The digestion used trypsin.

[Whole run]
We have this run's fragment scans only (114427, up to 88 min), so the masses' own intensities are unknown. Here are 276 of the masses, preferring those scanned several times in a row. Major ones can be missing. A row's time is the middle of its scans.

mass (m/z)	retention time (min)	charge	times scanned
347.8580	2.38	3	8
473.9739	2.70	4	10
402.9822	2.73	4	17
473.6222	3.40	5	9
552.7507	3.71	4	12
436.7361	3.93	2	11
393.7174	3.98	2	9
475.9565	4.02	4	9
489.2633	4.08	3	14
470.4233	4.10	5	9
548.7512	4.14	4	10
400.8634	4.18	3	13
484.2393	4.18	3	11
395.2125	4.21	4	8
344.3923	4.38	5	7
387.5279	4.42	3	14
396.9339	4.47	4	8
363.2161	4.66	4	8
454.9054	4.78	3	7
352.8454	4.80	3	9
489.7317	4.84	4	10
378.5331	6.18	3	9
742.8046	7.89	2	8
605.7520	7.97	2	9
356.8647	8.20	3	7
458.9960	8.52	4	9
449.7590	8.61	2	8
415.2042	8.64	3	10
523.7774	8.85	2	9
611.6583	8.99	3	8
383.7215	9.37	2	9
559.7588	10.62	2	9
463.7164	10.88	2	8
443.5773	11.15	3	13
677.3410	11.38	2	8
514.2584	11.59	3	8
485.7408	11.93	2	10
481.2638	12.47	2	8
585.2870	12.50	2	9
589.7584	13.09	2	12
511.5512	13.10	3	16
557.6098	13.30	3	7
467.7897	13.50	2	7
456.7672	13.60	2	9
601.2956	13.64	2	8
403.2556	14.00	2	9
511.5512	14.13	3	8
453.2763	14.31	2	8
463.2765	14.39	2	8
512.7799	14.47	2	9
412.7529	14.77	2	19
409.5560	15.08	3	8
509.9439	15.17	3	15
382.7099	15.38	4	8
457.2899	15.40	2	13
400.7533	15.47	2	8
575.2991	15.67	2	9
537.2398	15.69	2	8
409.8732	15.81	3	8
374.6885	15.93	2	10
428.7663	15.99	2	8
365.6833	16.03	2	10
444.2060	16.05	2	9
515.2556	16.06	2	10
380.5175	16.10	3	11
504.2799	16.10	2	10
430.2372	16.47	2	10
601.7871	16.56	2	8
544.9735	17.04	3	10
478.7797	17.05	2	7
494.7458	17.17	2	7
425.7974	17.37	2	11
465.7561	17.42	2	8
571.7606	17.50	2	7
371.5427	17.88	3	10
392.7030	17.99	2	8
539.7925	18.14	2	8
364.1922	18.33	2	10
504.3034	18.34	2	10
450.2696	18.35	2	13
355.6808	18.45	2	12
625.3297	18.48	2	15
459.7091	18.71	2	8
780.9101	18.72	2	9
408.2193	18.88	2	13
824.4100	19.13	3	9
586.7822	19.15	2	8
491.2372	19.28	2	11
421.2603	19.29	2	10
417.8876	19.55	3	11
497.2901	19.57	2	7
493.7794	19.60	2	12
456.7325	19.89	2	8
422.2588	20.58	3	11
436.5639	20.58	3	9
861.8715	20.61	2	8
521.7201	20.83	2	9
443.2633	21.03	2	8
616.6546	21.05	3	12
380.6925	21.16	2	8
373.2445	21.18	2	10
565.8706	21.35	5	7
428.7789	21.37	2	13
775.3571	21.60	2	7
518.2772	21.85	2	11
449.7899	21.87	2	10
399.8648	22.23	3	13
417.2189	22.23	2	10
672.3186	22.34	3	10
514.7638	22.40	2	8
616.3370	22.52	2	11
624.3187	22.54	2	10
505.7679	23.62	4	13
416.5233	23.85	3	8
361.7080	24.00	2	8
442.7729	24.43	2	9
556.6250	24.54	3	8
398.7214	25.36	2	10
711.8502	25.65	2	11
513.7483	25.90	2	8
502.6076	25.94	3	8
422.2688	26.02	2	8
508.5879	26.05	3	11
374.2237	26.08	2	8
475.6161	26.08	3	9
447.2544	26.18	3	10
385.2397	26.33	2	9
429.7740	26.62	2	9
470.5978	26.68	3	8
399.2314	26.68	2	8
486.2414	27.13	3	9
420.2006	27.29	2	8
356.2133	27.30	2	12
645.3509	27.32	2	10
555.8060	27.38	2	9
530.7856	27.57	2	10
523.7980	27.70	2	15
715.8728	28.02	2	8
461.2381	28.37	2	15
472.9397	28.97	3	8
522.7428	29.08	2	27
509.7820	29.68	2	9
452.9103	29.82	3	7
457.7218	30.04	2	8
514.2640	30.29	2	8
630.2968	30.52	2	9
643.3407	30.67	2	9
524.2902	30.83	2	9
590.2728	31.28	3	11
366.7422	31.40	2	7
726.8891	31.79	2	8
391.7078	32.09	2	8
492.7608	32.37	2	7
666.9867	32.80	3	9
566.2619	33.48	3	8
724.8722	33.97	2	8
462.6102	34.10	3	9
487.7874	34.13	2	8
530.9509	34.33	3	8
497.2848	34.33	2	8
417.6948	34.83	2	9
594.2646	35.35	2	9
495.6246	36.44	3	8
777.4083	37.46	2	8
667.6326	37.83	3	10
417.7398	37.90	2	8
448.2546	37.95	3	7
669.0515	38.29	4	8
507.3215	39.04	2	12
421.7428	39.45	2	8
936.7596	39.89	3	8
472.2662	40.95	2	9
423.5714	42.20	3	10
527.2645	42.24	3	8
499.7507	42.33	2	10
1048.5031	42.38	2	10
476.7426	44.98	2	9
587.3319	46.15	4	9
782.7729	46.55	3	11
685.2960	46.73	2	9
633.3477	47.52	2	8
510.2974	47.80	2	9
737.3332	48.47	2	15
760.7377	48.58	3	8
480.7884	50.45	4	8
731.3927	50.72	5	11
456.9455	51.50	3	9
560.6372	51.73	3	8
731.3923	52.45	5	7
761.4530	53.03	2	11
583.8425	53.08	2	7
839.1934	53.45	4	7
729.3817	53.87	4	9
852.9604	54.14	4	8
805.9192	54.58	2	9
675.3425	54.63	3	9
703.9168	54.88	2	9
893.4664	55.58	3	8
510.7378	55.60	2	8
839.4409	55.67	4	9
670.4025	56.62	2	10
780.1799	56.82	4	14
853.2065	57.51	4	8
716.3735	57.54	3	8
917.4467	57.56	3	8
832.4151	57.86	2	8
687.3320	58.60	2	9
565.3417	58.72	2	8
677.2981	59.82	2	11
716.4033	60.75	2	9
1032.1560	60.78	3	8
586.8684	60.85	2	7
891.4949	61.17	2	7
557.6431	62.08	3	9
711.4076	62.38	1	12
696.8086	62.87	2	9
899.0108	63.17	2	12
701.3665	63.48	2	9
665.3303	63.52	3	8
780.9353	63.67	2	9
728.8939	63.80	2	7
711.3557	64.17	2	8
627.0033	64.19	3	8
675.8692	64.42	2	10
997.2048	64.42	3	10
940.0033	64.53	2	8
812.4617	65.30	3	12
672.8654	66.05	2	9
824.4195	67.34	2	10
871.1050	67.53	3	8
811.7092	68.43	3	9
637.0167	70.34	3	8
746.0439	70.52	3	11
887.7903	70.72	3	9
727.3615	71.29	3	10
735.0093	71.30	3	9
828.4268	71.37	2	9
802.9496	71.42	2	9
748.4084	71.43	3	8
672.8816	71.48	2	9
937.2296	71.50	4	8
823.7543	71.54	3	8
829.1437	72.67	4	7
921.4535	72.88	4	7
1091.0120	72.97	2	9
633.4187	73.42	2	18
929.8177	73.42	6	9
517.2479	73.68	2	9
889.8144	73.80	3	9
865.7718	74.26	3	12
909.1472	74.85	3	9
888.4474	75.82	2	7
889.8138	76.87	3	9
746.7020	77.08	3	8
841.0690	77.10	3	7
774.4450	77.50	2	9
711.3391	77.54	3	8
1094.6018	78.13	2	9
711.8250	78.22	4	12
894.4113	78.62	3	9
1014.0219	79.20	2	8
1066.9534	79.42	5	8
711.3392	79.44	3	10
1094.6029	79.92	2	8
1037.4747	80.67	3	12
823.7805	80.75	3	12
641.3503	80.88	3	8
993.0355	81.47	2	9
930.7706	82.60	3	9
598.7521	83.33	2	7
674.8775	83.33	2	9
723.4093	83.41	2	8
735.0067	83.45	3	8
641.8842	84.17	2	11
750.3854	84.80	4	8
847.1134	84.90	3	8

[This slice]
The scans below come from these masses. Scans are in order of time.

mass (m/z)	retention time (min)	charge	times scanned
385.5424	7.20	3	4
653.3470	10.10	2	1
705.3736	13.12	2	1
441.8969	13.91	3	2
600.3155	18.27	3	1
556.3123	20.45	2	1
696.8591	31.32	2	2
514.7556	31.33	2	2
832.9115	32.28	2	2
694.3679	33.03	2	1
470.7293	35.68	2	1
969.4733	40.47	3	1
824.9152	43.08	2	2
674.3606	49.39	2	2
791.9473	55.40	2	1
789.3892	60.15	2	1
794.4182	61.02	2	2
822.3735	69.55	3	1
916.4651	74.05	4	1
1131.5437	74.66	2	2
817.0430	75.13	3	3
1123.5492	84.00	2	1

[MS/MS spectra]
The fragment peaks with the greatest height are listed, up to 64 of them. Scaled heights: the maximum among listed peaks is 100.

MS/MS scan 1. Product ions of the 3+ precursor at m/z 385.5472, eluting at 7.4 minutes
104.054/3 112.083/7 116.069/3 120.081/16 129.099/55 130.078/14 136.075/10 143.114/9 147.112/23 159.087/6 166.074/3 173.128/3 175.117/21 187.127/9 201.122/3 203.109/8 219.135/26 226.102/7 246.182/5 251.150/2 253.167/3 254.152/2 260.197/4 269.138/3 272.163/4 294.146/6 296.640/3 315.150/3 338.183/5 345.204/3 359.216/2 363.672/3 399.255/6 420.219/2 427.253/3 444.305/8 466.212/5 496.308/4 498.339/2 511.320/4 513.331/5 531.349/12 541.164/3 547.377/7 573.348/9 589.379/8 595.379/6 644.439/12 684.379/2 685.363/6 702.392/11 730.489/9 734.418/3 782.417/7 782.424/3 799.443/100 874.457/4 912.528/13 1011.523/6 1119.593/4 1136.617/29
Matched peaks:
mz,ion
799.443,y6
175.117,y1
912.528,y7
702.392,y5
573.348,y4
444.305,y3
782.417,y6-NH3
685.363,y5-NH3
338.183,b3-H2O
684.379,y5-H2O
Match: QNIPEELRR
Confidence: confident

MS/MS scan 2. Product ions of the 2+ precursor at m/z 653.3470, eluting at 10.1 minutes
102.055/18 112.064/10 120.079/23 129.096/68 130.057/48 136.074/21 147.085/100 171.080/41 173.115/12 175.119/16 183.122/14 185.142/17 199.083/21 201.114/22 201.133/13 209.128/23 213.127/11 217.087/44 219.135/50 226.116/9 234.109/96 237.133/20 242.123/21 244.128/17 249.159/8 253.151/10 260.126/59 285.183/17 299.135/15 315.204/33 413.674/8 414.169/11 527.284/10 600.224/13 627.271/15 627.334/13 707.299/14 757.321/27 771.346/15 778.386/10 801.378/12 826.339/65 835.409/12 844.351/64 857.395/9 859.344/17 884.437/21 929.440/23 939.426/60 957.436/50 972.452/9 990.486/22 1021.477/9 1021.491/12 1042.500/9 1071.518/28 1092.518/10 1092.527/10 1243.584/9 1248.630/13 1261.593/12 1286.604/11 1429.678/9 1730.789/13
Matched peaks:
mz,ion
315.204,y3
990.486,b9
884.437,y8
102.055,Imm-E
771.346,y7
1021.491,y9
527.284,y5
1092.527,y10
Match: VLAHLDEPDPAK with an M+1 precursor
Confidence: leaning

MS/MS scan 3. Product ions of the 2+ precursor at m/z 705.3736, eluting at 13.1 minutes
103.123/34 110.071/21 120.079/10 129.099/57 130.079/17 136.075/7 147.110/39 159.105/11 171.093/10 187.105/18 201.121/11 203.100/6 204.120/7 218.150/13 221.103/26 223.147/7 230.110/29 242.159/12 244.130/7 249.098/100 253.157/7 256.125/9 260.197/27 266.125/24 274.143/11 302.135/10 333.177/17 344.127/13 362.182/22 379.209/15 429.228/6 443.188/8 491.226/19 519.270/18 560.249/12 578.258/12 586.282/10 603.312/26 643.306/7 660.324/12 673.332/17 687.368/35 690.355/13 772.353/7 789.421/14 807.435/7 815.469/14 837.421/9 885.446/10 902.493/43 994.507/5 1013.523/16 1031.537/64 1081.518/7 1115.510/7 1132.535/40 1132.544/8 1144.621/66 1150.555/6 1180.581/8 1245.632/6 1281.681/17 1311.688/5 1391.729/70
Matched peaks:
mz,ion
249.098,b2-NH3
1144.621,y10
1031.537,y9
902.493,y8
1132.535,b10-H2O
147.110,y1
260.197,y2
603.312,y5
266.125,b2
362.182,b3-NH3
110.071,Imm-H
491.226,b4-NH3
1281.681,y11
1013.523,y9-H2O
379.209,b3
789.421,b7-H2O
815.469,y7
690.355,b6-H2O
578.258,b5-NH3
586.282,y5-NH3
443.188,int. VNND
807.435,b7
1150.555,b10
1245.632,b11-H2O
Match: QHIESLVNNDIK
Confidence: confident

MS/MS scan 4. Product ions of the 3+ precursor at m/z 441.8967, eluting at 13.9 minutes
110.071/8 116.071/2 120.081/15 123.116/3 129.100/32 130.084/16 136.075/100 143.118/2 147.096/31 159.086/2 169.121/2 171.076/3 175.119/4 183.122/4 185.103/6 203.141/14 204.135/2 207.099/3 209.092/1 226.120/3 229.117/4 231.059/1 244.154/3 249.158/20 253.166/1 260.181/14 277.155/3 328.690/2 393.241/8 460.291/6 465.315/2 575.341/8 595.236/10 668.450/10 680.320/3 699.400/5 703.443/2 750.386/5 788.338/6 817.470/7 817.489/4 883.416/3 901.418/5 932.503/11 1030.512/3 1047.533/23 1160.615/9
Matched peaks:
mz,ion
136.075,Imm-Y
1047.533,y9
249.158,a2
130.084,y1-NH3
932.503,y8
1160.615,y10
575.341,y5
817.470,y7
229.117,int. LD
1030.512,y9-NH3
277.155,b2
703.443,y6
Match: YLDDNKDSILK
Confidence: confident

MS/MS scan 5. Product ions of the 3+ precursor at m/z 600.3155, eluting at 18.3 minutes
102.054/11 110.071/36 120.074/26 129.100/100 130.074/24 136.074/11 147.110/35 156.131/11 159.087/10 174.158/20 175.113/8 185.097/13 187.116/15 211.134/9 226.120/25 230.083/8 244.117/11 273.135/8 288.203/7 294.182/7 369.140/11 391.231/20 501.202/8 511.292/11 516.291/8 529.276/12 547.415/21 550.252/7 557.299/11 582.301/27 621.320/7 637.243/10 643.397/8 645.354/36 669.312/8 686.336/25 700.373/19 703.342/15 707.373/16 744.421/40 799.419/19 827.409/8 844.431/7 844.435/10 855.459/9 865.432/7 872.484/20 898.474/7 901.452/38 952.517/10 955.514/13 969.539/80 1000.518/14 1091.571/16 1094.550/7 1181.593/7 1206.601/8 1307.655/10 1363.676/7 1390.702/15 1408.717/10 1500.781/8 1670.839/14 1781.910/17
Matched peaks:
mz,ion
901.452,y8
110.071,Imm-H
686.336,b6
391.231,y3
799.419,b7
707.373,y6
1390.702,b13-H2O
1000.518,y9
1670.839,y15
955.514,b9
102.054,Imm-E
557.299,b5
1408.717,b13
1307.655,b12
827.409,y7-NH3
669.312,b6-NH3
1206.601,b11
294.182,y2
844.431,y7
898.474,b8
Match: KGEEIEIVGHNTTPFK
Confidence: confident
Probably co-isolated: NDPQVVEELR, 2+, precursor 599.81. Ions: y2 288.203, y5 645.354, y6 744.421, y7 872.484, y8 969.539

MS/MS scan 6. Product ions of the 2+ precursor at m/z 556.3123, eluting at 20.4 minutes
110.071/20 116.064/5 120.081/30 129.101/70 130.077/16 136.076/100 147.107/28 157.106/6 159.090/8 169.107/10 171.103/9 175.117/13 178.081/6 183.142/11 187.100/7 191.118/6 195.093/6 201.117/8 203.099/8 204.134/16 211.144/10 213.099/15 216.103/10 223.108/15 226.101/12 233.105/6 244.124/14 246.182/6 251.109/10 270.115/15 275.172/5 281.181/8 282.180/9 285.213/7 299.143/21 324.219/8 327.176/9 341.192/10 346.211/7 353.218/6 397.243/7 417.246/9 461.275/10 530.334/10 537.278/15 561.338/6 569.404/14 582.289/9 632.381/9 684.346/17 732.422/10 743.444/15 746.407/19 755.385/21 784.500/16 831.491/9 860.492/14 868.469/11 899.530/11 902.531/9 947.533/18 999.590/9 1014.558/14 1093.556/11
Matched peaks:
mz,ion
129.101,y1-H2O
204.134,y2
743.444,y7
1014.558,y10
899.530,y9
530.334,y5
582.289,b6
417.246,y4
Match: PDGVNVINVGK
Confidence: fairly confident

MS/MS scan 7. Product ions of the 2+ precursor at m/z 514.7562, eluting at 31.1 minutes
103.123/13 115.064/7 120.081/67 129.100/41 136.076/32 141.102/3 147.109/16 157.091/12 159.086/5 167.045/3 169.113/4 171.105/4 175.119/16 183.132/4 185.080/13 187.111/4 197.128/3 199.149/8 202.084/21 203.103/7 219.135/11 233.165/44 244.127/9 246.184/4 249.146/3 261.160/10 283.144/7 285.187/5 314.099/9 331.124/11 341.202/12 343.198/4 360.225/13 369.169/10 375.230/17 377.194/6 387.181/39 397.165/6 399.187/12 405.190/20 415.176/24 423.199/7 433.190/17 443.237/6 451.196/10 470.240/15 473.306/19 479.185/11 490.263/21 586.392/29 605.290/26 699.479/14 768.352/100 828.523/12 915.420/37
Matched peaks:
mz,ion
768.352,y6
120.081,Imm-F
233.165,a2
915.420,y7
136.076,Imm-Y
605.290,y5
490.263,y4
175.119,y1
261.160,b2
Match: LFYDDSLR
Confidence: confident

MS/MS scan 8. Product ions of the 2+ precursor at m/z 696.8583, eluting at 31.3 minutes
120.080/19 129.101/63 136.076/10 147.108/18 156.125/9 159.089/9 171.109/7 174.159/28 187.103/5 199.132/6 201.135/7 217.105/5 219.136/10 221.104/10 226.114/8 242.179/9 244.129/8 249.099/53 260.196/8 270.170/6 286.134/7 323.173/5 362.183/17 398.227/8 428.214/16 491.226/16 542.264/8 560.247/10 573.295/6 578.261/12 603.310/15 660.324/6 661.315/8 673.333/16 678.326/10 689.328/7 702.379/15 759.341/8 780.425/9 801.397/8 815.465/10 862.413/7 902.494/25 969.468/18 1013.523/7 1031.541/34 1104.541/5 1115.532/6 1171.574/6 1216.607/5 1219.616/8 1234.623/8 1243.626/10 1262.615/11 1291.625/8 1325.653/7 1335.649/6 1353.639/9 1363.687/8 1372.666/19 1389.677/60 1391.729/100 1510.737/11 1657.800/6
Relative to scan 3, the neutral mass is about 17.03 Da lighter. The peaks in common include that scan's y2, y5, y7, y8 and y9. Shifted by that mass: scan 3's b2 to 249.099, b3 to 362.183.
Matched peaks:
mz,ion
129.101,y1-H2O
249.099,b2
1031.541,y9
902.494,y8
362.183,b3
491.226,b4
673.333,b6-H2O
603.310,y5
702.379,y6
578.261,b5
221.104,a2
815.465,y7
560.247,b5-H2O
260.196,y2
1013.523,y9-H2O
Match: (pyro)-QHIESLVNNDIK
Confidence: confident

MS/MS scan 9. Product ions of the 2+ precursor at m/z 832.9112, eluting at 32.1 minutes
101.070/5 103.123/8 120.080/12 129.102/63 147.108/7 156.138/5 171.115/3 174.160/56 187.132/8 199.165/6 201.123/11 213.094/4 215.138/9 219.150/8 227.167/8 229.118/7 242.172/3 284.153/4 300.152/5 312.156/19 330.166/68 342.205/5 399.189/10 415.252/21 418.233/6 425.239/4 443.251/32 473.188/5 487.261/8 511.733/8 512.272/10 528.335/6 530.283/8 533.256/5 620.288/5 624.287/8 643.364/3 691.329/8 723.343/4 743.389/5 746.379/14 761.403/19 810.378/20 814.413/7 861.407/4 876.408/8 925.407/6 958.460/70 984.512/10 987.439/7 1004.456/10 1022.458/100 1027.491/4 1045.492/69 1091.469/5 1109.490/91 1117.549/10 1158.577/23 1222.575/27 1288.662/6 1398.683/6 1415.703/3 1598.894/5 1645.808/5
Matched peaks:
mz,ion
1022.458,y9
1109.490,y10
958.460,y9-CH4SO
1045.492,y10-CH4SO
330.166,b3
443.251,b4
1222.575,y11
1158.577,y11-CH4SO
415.252,a4
810.378,y7
312.156,b3-H2O
746.379,y7-CH4SO
201.123,int. LS
399.189,int. PDSV
1004.456,y9-H2O
215.138,b2
511.733,y9++
229.118,int. DL
925.407,y8
342.205,int. DLL
425.239,b4-H2O
861.407,y8-CH4SO
723.343,y6
643.364,b6
Match: ITDLLSPDSVNSM(ox)TR
Confidence: confident

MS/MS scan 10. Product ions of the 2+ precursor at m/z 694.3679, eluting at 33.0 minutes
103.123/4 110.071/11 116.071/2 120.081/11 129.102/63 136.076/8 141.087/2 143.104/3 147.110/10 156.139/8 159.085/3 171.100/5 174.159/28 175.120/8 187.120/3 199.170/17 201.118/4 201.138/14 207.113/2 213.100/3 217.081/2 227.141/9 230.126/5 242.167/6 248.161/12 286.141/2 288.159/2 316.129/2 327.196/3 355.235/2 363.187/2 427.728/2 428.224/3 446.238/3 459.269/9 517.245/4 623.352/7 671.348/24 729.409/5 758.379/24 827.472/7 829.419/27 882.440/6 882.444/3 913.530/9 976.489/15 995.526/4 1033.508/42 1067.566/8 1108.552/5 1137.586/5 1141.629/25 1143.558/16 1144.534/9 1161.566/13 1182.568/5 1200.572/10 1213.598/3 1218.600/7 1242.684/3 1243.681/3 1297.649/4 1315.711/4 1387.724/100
Matched peaks:
mz,ion
1033.508,y10
829.419,y8
671.348,y6
758.379,y7
1143.558,y11-H2O
976.489,y9
1161.566,y11
120.081,Imm-F
459.269,y4
1144.534,y11-NH3
175.120,y1
446.238,int. LQGF
355.235,b3
Match: LLQGFASPDNGIR
Confidence: confident

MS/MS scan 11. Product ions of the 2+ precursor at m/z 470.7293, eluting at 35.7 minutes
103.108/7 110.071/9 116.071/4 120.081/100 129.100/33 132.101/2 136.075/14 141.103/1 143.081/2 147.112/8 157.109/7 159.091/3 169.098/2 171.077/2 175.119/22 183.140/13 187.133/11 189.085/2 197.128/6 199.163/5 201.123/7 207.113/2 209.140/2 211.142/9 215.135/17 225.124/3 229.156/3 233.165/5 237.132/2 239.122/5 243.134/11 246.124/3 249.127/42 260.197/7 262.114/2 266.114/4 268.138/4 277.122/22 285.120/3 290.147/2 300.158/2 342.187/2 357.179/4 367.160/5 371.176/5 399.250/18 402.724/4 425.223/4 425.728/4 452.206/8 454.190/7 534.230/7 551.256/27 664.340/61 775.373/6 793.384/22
Matched peaks:
mz,ion
120.081,Imm-F
664.340,y5
249.127,a2
551.256,y4
793.384,y6
277.122,b2
175.119,y1
243.134,int. EI
534.230,y4-NH3
157.109,y1-H2O
775.373,y6-H2O
357.179,int. EIN
225.124,int. EI-H2O
290.147,y2
Match: FEINFDR
Confidence: fairly confident

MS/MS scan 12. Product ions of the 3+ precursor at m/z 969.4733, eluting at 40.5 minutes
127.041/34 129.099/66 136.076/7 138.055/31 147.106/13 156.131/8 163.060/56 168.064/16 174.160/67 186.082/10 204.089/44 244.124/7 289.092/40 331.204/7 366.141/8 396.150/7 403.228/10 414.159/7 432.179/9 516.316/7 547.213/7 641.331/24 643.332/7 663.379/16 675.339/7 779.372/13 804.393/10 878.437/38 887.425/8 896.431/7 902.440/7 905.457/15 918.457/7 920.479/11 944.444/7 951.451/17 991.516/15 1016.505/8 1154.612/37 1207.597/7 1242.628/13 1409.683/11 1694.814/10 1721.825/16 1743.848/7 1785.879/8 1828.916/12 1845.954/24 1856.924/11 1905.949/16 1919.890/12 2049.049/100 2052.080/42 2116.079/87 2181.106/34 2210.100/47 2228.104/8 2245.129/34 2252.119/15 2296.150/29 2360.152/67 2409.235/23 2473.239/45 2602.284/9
Matched peaks:
mz,ion
2116.079,y18
2360.152,y20
2473.239,y21
2052.080,y18-CH4SO
2245.129,y19
2296.150,y20-CH4SO
641.331,y5
2409.235,y21-CH4SO
1905.949,y16
1721.825,y14
804.393,y6
2602.284,y22
2228.104,y19-NH3
136.076,Imm-Y
414.159,b5-H2O
Match: AGSSELDEPIAIRPTSETVM(ox)YPYYAK with an M+2 precursor
Confidence: fairly confident
Runners-up: AGSSELDEPIAIRP(ox)TSETVMYPYYAK with an M+2 precursor (doubtful)
The peaks do not settle the modification site.

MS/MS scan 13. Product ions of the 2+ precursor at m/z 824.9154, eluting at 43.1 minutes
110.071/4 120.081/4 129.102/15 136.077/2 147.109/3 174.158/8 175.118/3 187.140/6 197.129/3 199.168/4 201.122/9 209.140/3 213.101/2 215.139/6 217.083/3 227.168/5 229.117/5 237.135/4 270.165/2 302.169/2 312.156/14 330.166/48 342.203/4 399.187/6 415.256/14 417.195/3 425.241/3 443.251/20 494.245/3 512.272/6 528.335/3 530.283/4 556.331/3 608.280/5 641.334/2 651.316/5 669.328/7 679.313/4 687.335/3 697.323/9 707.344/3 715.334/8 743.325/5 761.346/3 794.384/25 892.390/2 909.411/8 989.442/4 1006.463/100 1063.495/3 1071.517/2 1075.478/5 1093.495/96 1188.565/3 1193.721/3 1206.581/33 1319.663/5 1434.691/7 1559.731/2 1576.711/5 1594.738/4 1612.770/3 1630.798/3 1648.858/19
Relative to scan 9, this peptide measures about 15.99 Da lighter. Recurring here: that scan's b2, b3 and b4. Moved by the same mass: that scan's y6 to 707.344, y7 to 794.384, y8 to 909.411, y9 to 1006.463, y10 to 1093.495.
Matched peaks:
mz,ion
1006.463,y9
1093.495,y10
330.166,b3
1206.581,y11
794.384,y7
443.251,b4
312.156,b3-H2O
415.256,a4
201.122,int. LS
909.411,y8
1434.691,y13
215.139,b2
399.187,int. PDSV
229.117,int. DL
1075.478,y10-H2O
608.280,y5
1319.663,y12
342.203,int. DLL
989.442,y9-NH3
707.344,y6
1188.565,y11-H2O
175.118,y1
217.083,int. TD
494.245,y4
556.331,b5
197.129,b2-H2O
425.241,b4-H2O
302.169,a3
892.390,y8-NH3
Match: ITDLLSPDSVNSMTR
Confidence: confident

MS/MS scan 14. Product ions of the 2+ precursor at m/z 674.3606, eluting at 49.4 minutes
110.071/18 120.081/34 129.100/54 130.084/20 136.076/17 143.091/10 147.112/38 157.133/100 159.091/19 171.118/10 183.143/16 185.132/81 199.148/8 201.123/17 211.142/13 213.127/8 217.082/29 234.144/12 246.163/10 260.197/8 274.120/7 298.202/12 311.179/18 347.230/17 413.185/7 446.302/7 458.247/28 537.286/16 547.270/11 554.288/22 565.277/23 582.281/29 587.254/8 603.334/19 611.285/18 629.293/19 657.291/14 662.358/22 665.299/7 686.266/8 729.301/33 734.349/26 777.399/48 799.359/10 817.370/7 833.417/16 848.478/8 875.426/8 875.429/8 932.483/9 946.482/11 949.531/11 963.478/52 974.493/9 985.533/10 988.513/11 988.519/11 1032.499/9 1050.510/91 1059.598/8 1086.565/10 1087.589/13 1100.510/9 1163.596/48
Matched peaks:
mz,ion
157.133,a2
1050.510,y9
185.132,b2
963.478,y8
777.399,y7
1163.596,y10
147.112,y1
217.082,int. ES
130.084,y1-NH3
159.091,Imm-W
201.123,int. LS
347.230,y3
234.144,y2
1032.499,y9-H2O
446.302,y4
274.120,int. SW
Match: AILSWDESVLSK
Confidence: confident

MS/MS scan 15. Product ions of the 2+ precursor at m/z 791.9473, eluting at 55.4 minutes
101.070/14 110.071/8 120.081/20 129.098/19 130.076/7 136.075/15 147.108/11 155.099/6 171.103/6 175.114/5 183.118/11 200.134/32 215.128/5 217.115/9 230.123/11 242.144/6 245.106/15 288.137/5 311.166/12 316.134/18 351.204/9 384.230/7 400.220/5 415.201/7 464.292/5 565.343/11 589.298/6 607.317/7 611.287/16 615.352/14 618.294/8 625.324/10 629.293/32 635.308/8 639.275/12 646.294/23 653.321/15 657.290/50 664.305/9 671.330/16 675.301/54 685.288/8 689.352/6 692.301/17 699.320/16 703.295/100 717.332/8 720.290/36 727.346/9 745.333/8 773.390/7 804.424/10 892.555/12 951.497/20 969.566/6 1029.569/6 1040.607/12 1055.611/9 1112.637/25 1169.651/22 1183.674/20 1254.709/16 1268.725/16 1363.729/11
Matched peaks:
mz,ion
1112.637,y10
1183.674,y11
120.081,Imm-F
1254.709,y12
136.075,Imm-Y
101.070,Imm-Q
892.555,y8
565.343,y5
1055.611,y9
351.204,y3
400.220,b4
464.292,y4
Match: VTQAAGYTLITIGFK
Confidence: confident

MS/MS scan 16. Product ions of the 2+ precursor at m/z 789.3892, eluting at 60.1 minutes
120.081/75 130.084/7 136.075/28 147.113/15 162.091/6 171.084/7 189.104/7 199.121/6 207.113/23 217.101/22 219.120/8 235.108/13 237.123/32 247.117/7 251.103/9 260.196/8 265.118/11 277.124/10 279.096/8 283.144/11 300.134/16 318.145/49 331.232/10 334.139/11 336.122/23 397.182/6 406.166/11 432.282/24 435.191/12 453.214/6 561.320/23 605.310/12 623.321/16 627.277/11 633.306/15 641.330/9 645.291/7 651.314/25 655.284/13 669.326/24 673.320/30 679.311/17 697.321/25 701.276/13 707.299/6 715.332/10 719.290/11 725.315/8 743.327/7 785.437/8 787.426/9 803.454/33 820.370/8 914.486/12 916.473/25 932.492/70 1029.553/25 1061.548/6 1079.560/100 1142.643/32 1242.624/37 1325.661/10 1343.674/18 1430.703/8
Matched peaks:
mz,ion
1079.560,y9
120.081,Imm-F
932.492,y8
318.145,b3-H2O
1242.624,y10
803.454,y7
237.123,int. TY-CO
136.075,Imm-Y
432.282,y4
207.113,a2
561.320,y5
1343.674,y11
147.113,y1
235.108,b2
914.486,y8-H2O
265.118,int. TY
331.232,y3
1325.661,y11-H2O
1430.703,y12
260.196,y2
785.437,y7-H2O
1061.548,y9-H2O
Match: FSTYFEEIETAIK
Confidence: confident

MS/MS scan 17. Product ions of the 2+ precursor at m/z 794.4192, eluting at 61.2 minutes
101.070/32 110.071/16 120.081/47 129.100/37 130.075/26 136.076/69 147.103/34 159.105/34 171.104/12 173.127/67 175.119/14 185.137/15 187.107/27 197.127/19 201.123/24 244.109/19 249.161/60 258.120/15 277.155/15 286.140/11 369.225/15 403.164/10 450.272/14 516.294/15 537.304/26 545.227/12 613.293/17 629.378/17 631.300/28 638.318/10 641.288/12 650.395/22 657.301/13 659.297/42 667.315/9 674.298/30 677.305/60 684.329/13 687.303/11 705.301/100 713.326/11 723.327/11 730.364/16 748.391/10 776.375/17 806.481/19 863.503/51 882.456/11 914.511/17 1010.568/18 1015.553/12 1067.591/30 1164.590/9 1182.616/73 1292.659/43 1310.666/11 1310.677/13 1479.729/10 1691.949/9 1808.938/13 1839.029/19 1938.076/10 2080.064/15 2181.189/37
Matched peaks:
mz,ion
136.076,Imm-Y
249.161,a2
863.503,y9
120.081,Imm-F
1292.659,y13-H2O
1067.591,y11
537.304,y5
650.395,y6
806.481,y8
1010.568,y10
277.155,b2
450.272,y4
1310.677,y13
Match: YLENGFGGVLSFGVK with an M+1 precursor
Confidence: confident

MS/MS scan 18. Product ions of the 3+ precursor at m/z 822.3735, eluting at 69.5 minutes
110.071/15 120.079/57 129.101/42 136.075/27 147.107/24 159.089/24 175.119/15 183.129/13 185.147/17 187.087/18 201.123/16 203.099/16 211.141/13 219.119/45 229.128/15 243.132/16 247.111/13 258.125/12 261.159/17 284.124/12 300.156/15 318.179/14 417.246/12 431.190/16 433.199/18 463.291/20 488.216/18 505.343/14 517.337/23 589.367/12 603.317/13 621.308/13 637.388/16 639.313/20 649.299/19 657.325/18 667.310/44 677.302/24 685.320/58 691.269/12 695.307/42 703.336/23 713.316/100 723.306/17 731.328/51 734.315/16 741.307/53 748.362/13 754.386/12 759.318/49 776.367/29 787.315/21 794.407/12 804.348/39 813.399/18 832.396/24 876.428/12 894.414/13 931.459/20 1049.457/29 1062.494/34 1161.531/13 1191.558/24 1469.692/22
Matched peaks:
mz,ion
120.079,Imm-F
219.119,a2
129.101,y1-H2O
1062.494,y9
1191.558,y10
832.396,y7
931.459,y8
734.315,b6
318.179,y3
603.317,y5
247.111,b2
417.246,y4
Match: M(ox)VPFDQPENSLEMVNDWVNGK
Confidence: fairly confident

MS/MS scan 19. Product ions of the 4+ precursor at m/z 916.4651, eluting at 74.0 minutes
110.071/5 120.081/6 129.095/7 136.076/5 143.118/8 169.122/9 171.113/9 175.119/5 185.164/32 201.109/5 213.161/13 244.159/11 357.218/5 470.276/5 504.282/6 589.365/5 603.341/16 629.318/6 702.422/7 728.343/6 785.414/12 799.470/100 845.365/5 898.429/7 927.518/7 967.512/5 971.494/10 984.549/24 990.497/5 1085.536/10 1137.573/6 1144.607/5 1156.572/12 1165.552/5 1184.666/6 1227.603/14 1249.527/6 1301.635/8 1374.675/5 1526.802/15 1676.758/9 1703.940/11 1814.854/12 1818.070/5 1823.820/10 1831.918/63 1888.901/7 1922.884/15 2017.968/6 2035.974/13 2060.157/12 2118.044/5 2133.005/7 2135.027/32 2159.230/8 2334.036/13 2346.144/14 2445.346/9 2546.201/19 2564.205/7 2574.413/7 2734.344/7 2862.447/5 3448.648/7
Matched peaks:
mz,ion
799.470,y7
2135.027,b19
185.164,a2
984.549,y9
2546.201,b23-H2O
603.341,y5
1526.802,y14
2346.144,b21
2035.974,b18
213.161,b2
171.113,int. LG
143.118,int. LG-CO
2564.205,b23
702.422,y6
3448.648,y31
1888.901,b17
2734.344,b25
927.518,y8
2017.968,b18-H2O
504.282,y4
1184.666,y11
120.081,Imm-F
967.512,y9-NH3
2118.044,b19-NH3
110.071,Imm-H
175.119,y1
Match: VINSGAEWLHIDIMDGHFVPNMSLGQPVVESLR with an M+2 precursor
Confidence: fairly confident

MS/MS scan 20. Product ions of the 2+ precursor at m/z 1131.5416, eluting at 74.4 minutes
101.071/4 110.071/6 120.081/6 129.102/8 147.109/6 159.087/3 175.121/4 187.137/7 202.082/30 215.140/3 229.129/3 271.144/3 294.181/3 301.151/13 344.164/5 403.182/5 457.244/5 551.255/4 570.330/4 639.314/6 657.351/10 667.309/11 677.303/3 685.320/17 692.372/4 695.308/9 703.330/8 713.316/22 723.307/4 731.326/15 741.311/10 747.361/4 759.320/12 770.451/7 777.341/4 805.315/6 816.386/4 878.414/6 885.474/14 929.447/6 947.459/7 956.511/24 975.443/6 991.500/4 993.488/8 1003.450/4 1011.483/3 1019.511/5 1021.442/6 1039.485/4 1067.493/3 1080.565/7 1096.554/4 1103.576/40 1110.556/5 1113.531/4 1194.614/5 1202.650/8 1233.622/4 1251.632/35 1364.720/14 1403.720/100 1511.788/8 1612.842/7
Matched peaks:
mz,ion
1251.632,y11
1364.720,y12
1511.788,y13
1612.842,y14
1080.565,y9
120.081,Imm-F
1194.614,y10
692.372,y5
175.121,y1
101.071,Imm-Q
1233.622,y11-H2O
Match: DLDM(ox)SATFIGNSTSIQELFR with an M+1 precursor
Confidence: fairly confident

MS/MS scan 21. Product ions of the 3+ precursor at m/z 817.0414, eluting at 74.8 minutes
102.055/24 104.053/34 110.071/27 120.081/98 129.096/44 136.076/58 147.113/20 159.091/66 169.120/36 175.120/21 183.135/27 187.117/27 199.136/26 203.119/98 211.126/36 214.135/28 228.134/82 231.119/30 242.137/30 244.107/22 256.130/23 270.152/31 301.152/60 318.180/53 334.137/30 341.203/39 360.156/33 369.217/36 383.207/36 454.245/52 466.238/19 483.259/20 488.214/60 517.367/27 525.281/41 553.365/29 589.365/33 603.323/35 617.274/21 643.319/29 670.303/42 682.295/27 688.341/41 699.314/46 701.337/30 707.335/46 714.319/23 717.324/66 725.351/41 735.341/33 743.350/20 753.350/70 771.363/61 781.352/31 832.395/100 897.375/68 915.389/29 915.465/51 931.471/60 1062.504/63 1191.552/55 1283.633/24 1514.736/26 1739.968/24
Against scan 18, the neutral mass is about 16.00 Da lighter. The peaks in common include that scan's y3, y5, y7, y8, y9 and y10. Shifted by that mass: scan 18's b2 to 231.119.
Matched peaks:
mz,ion
832.395,y7
203.119,a2
120.081,Imm-F
753.350,y13++
159.091,Imm-W
1062.504,y9
301.152,y3-NH3
488.214,int. PFDQ
931.471,y8
1191.552,y10
318.180,y3
670.303,int. PENSLE
603.323,y5
104.053,Imm-M
360.156,int. PFD
231.119,b2
701.337,y6-NH3
102.055,Imm-E
147.113,y1
466.238,y8++
Match: MVPFDQPENSLEMVNDWVNGK
Confidence: fairly confident

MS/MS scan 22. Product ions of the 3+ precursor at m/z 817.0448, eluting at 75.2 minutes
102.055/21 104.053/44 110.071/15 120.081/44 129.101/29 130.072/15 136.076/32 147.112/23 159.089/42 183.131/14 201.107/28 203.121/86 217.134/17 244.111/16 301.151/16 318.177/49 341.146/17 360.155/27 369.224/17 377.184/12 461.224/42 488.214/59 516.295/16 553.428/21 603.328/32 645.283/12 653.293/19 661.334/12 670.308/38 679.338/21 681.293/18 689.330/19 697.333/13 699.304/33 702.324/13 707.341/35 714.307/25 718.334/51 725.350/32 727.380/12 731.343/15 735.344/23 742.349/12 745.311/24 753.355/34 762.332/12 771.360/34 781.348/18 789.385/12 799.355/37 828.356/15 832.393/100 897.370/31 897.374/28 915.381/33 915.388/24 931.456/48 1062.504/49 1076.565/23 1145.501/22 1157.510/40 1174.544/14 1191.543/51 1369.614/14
The same precursor as scan 21 and at about the same time. Shared peaks include scan 21's y1, y3, y5, y7, y8, y9, y10 and y13++.
Matched peaks:
mz,ion
832.393,y7
203.121,a2
488.214,int. PFDQ
1191.543,y10
1062.504,y9
318.177,y3
931.456,y8
104.053,Imm-M
120.081,Imm-F
159.089,Imm-W
670.308,int. PENSLE
753.355,y13++
603.328,y5
129.101,y1-H2O
360.155,int. PFD
714.307,int. PFDQPE
147.112,y1
1145.501,b10
102.055,Imm-E
341.146,int. DQP
301.151,y3-NH3
1369.614,b12-H2O
Match: MVPFDQPENSLEMVNDWVNGK
Confidence: confident

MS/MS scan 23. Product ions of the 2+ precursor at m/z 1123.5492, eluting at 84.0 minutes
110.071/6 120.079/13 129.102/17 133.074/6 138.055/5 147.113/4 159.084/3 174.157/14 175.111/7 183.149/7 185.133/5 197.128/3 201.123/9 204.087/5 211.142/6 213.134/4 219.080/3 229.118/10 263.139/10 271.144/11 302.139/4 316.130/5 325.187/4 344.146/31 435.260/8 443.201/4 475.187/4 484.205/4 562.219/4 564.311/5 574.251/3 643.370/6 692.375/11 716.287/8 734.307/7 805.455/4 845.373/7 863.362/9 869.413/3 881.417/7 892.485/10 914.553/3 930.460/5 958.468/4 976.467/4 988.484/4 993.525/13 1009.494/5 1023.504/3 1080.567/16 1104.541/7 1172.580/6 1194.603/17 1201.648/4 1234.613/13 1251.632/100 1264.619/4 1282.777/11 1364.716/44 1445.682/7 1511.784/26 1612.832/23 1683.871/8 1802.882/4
Matched peaks:
mz,ion
1251.632,y11
1364.716,y12
344.146,b3
1511.784,y13
1612.832,y14
1194.603,y10
1080.567,y9
993.525,y8
120.079,Imm-F
1234.613,y11-NH3
692.375,y5
229.118,b2
892.485,y7
863.362,b8-H2O
201.123,a2
716.287,b7-H2O
1683.871,y15
734.307,b7
564.311,y4
805.455,y6
475.187,b4
562.219,b5
219.080,int. MS
Match: DLDMSATFIGNSTSIQELFR with an M+1 precursor
Confidence: confident

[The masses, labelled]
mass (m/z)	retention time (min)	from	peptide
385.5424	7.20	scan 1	QNIPEELRR
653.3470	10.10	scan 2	VLAHLDEPDPAK with an M+1 precursor (uncertain)
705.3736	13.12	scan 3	QHIESLVNNDIK
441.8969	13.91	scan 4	YLDDNKDSILK
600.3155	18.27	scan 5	KGEEIEIVGHNTTPFK
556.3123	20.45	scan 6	PDGVNVINVGK
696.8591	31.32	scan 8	(pyro)-QHIESLVNNDIK
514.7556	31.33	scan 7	LFYDDSLR
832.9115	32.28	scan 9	ITDLLSPDSVNSM(ox)TR
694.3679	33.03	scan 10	LLQGFASPDNGIR
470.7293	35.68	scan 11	FEINFDR
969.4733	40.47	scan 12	AGSSELDEPIAIRPTSETVM(ox)YPYYAK with an M+2 precursor (site uncertain)
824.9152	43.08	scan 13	ITDLLSPDSVNSMTR
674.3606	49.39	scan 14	AILSWDESVLSK
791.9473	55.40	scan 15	VTQAAGYTLITIGFK
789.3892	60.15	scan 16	FSTYFEEIETAIK
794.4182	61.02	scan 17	YLENGFGGVLSFGVK with an M+1 precursor
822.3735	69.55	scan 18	M(ox)VPFDQPENSLEMVNDWVNGK
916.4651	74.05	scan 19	VINSGAEWLHIDIMDGHFVPNMSLGQPVVESLR with an M+2 precursor
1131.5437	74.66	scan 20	DLDM(ox)SATFIGNSTSIQELFR with an M+1 precursor
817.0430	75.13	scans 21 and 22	MVPFDQPENSLEMVNDWVNGK
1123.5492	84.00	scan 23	DLDMSATFIGNSTSIQELFR with an M+1 precursor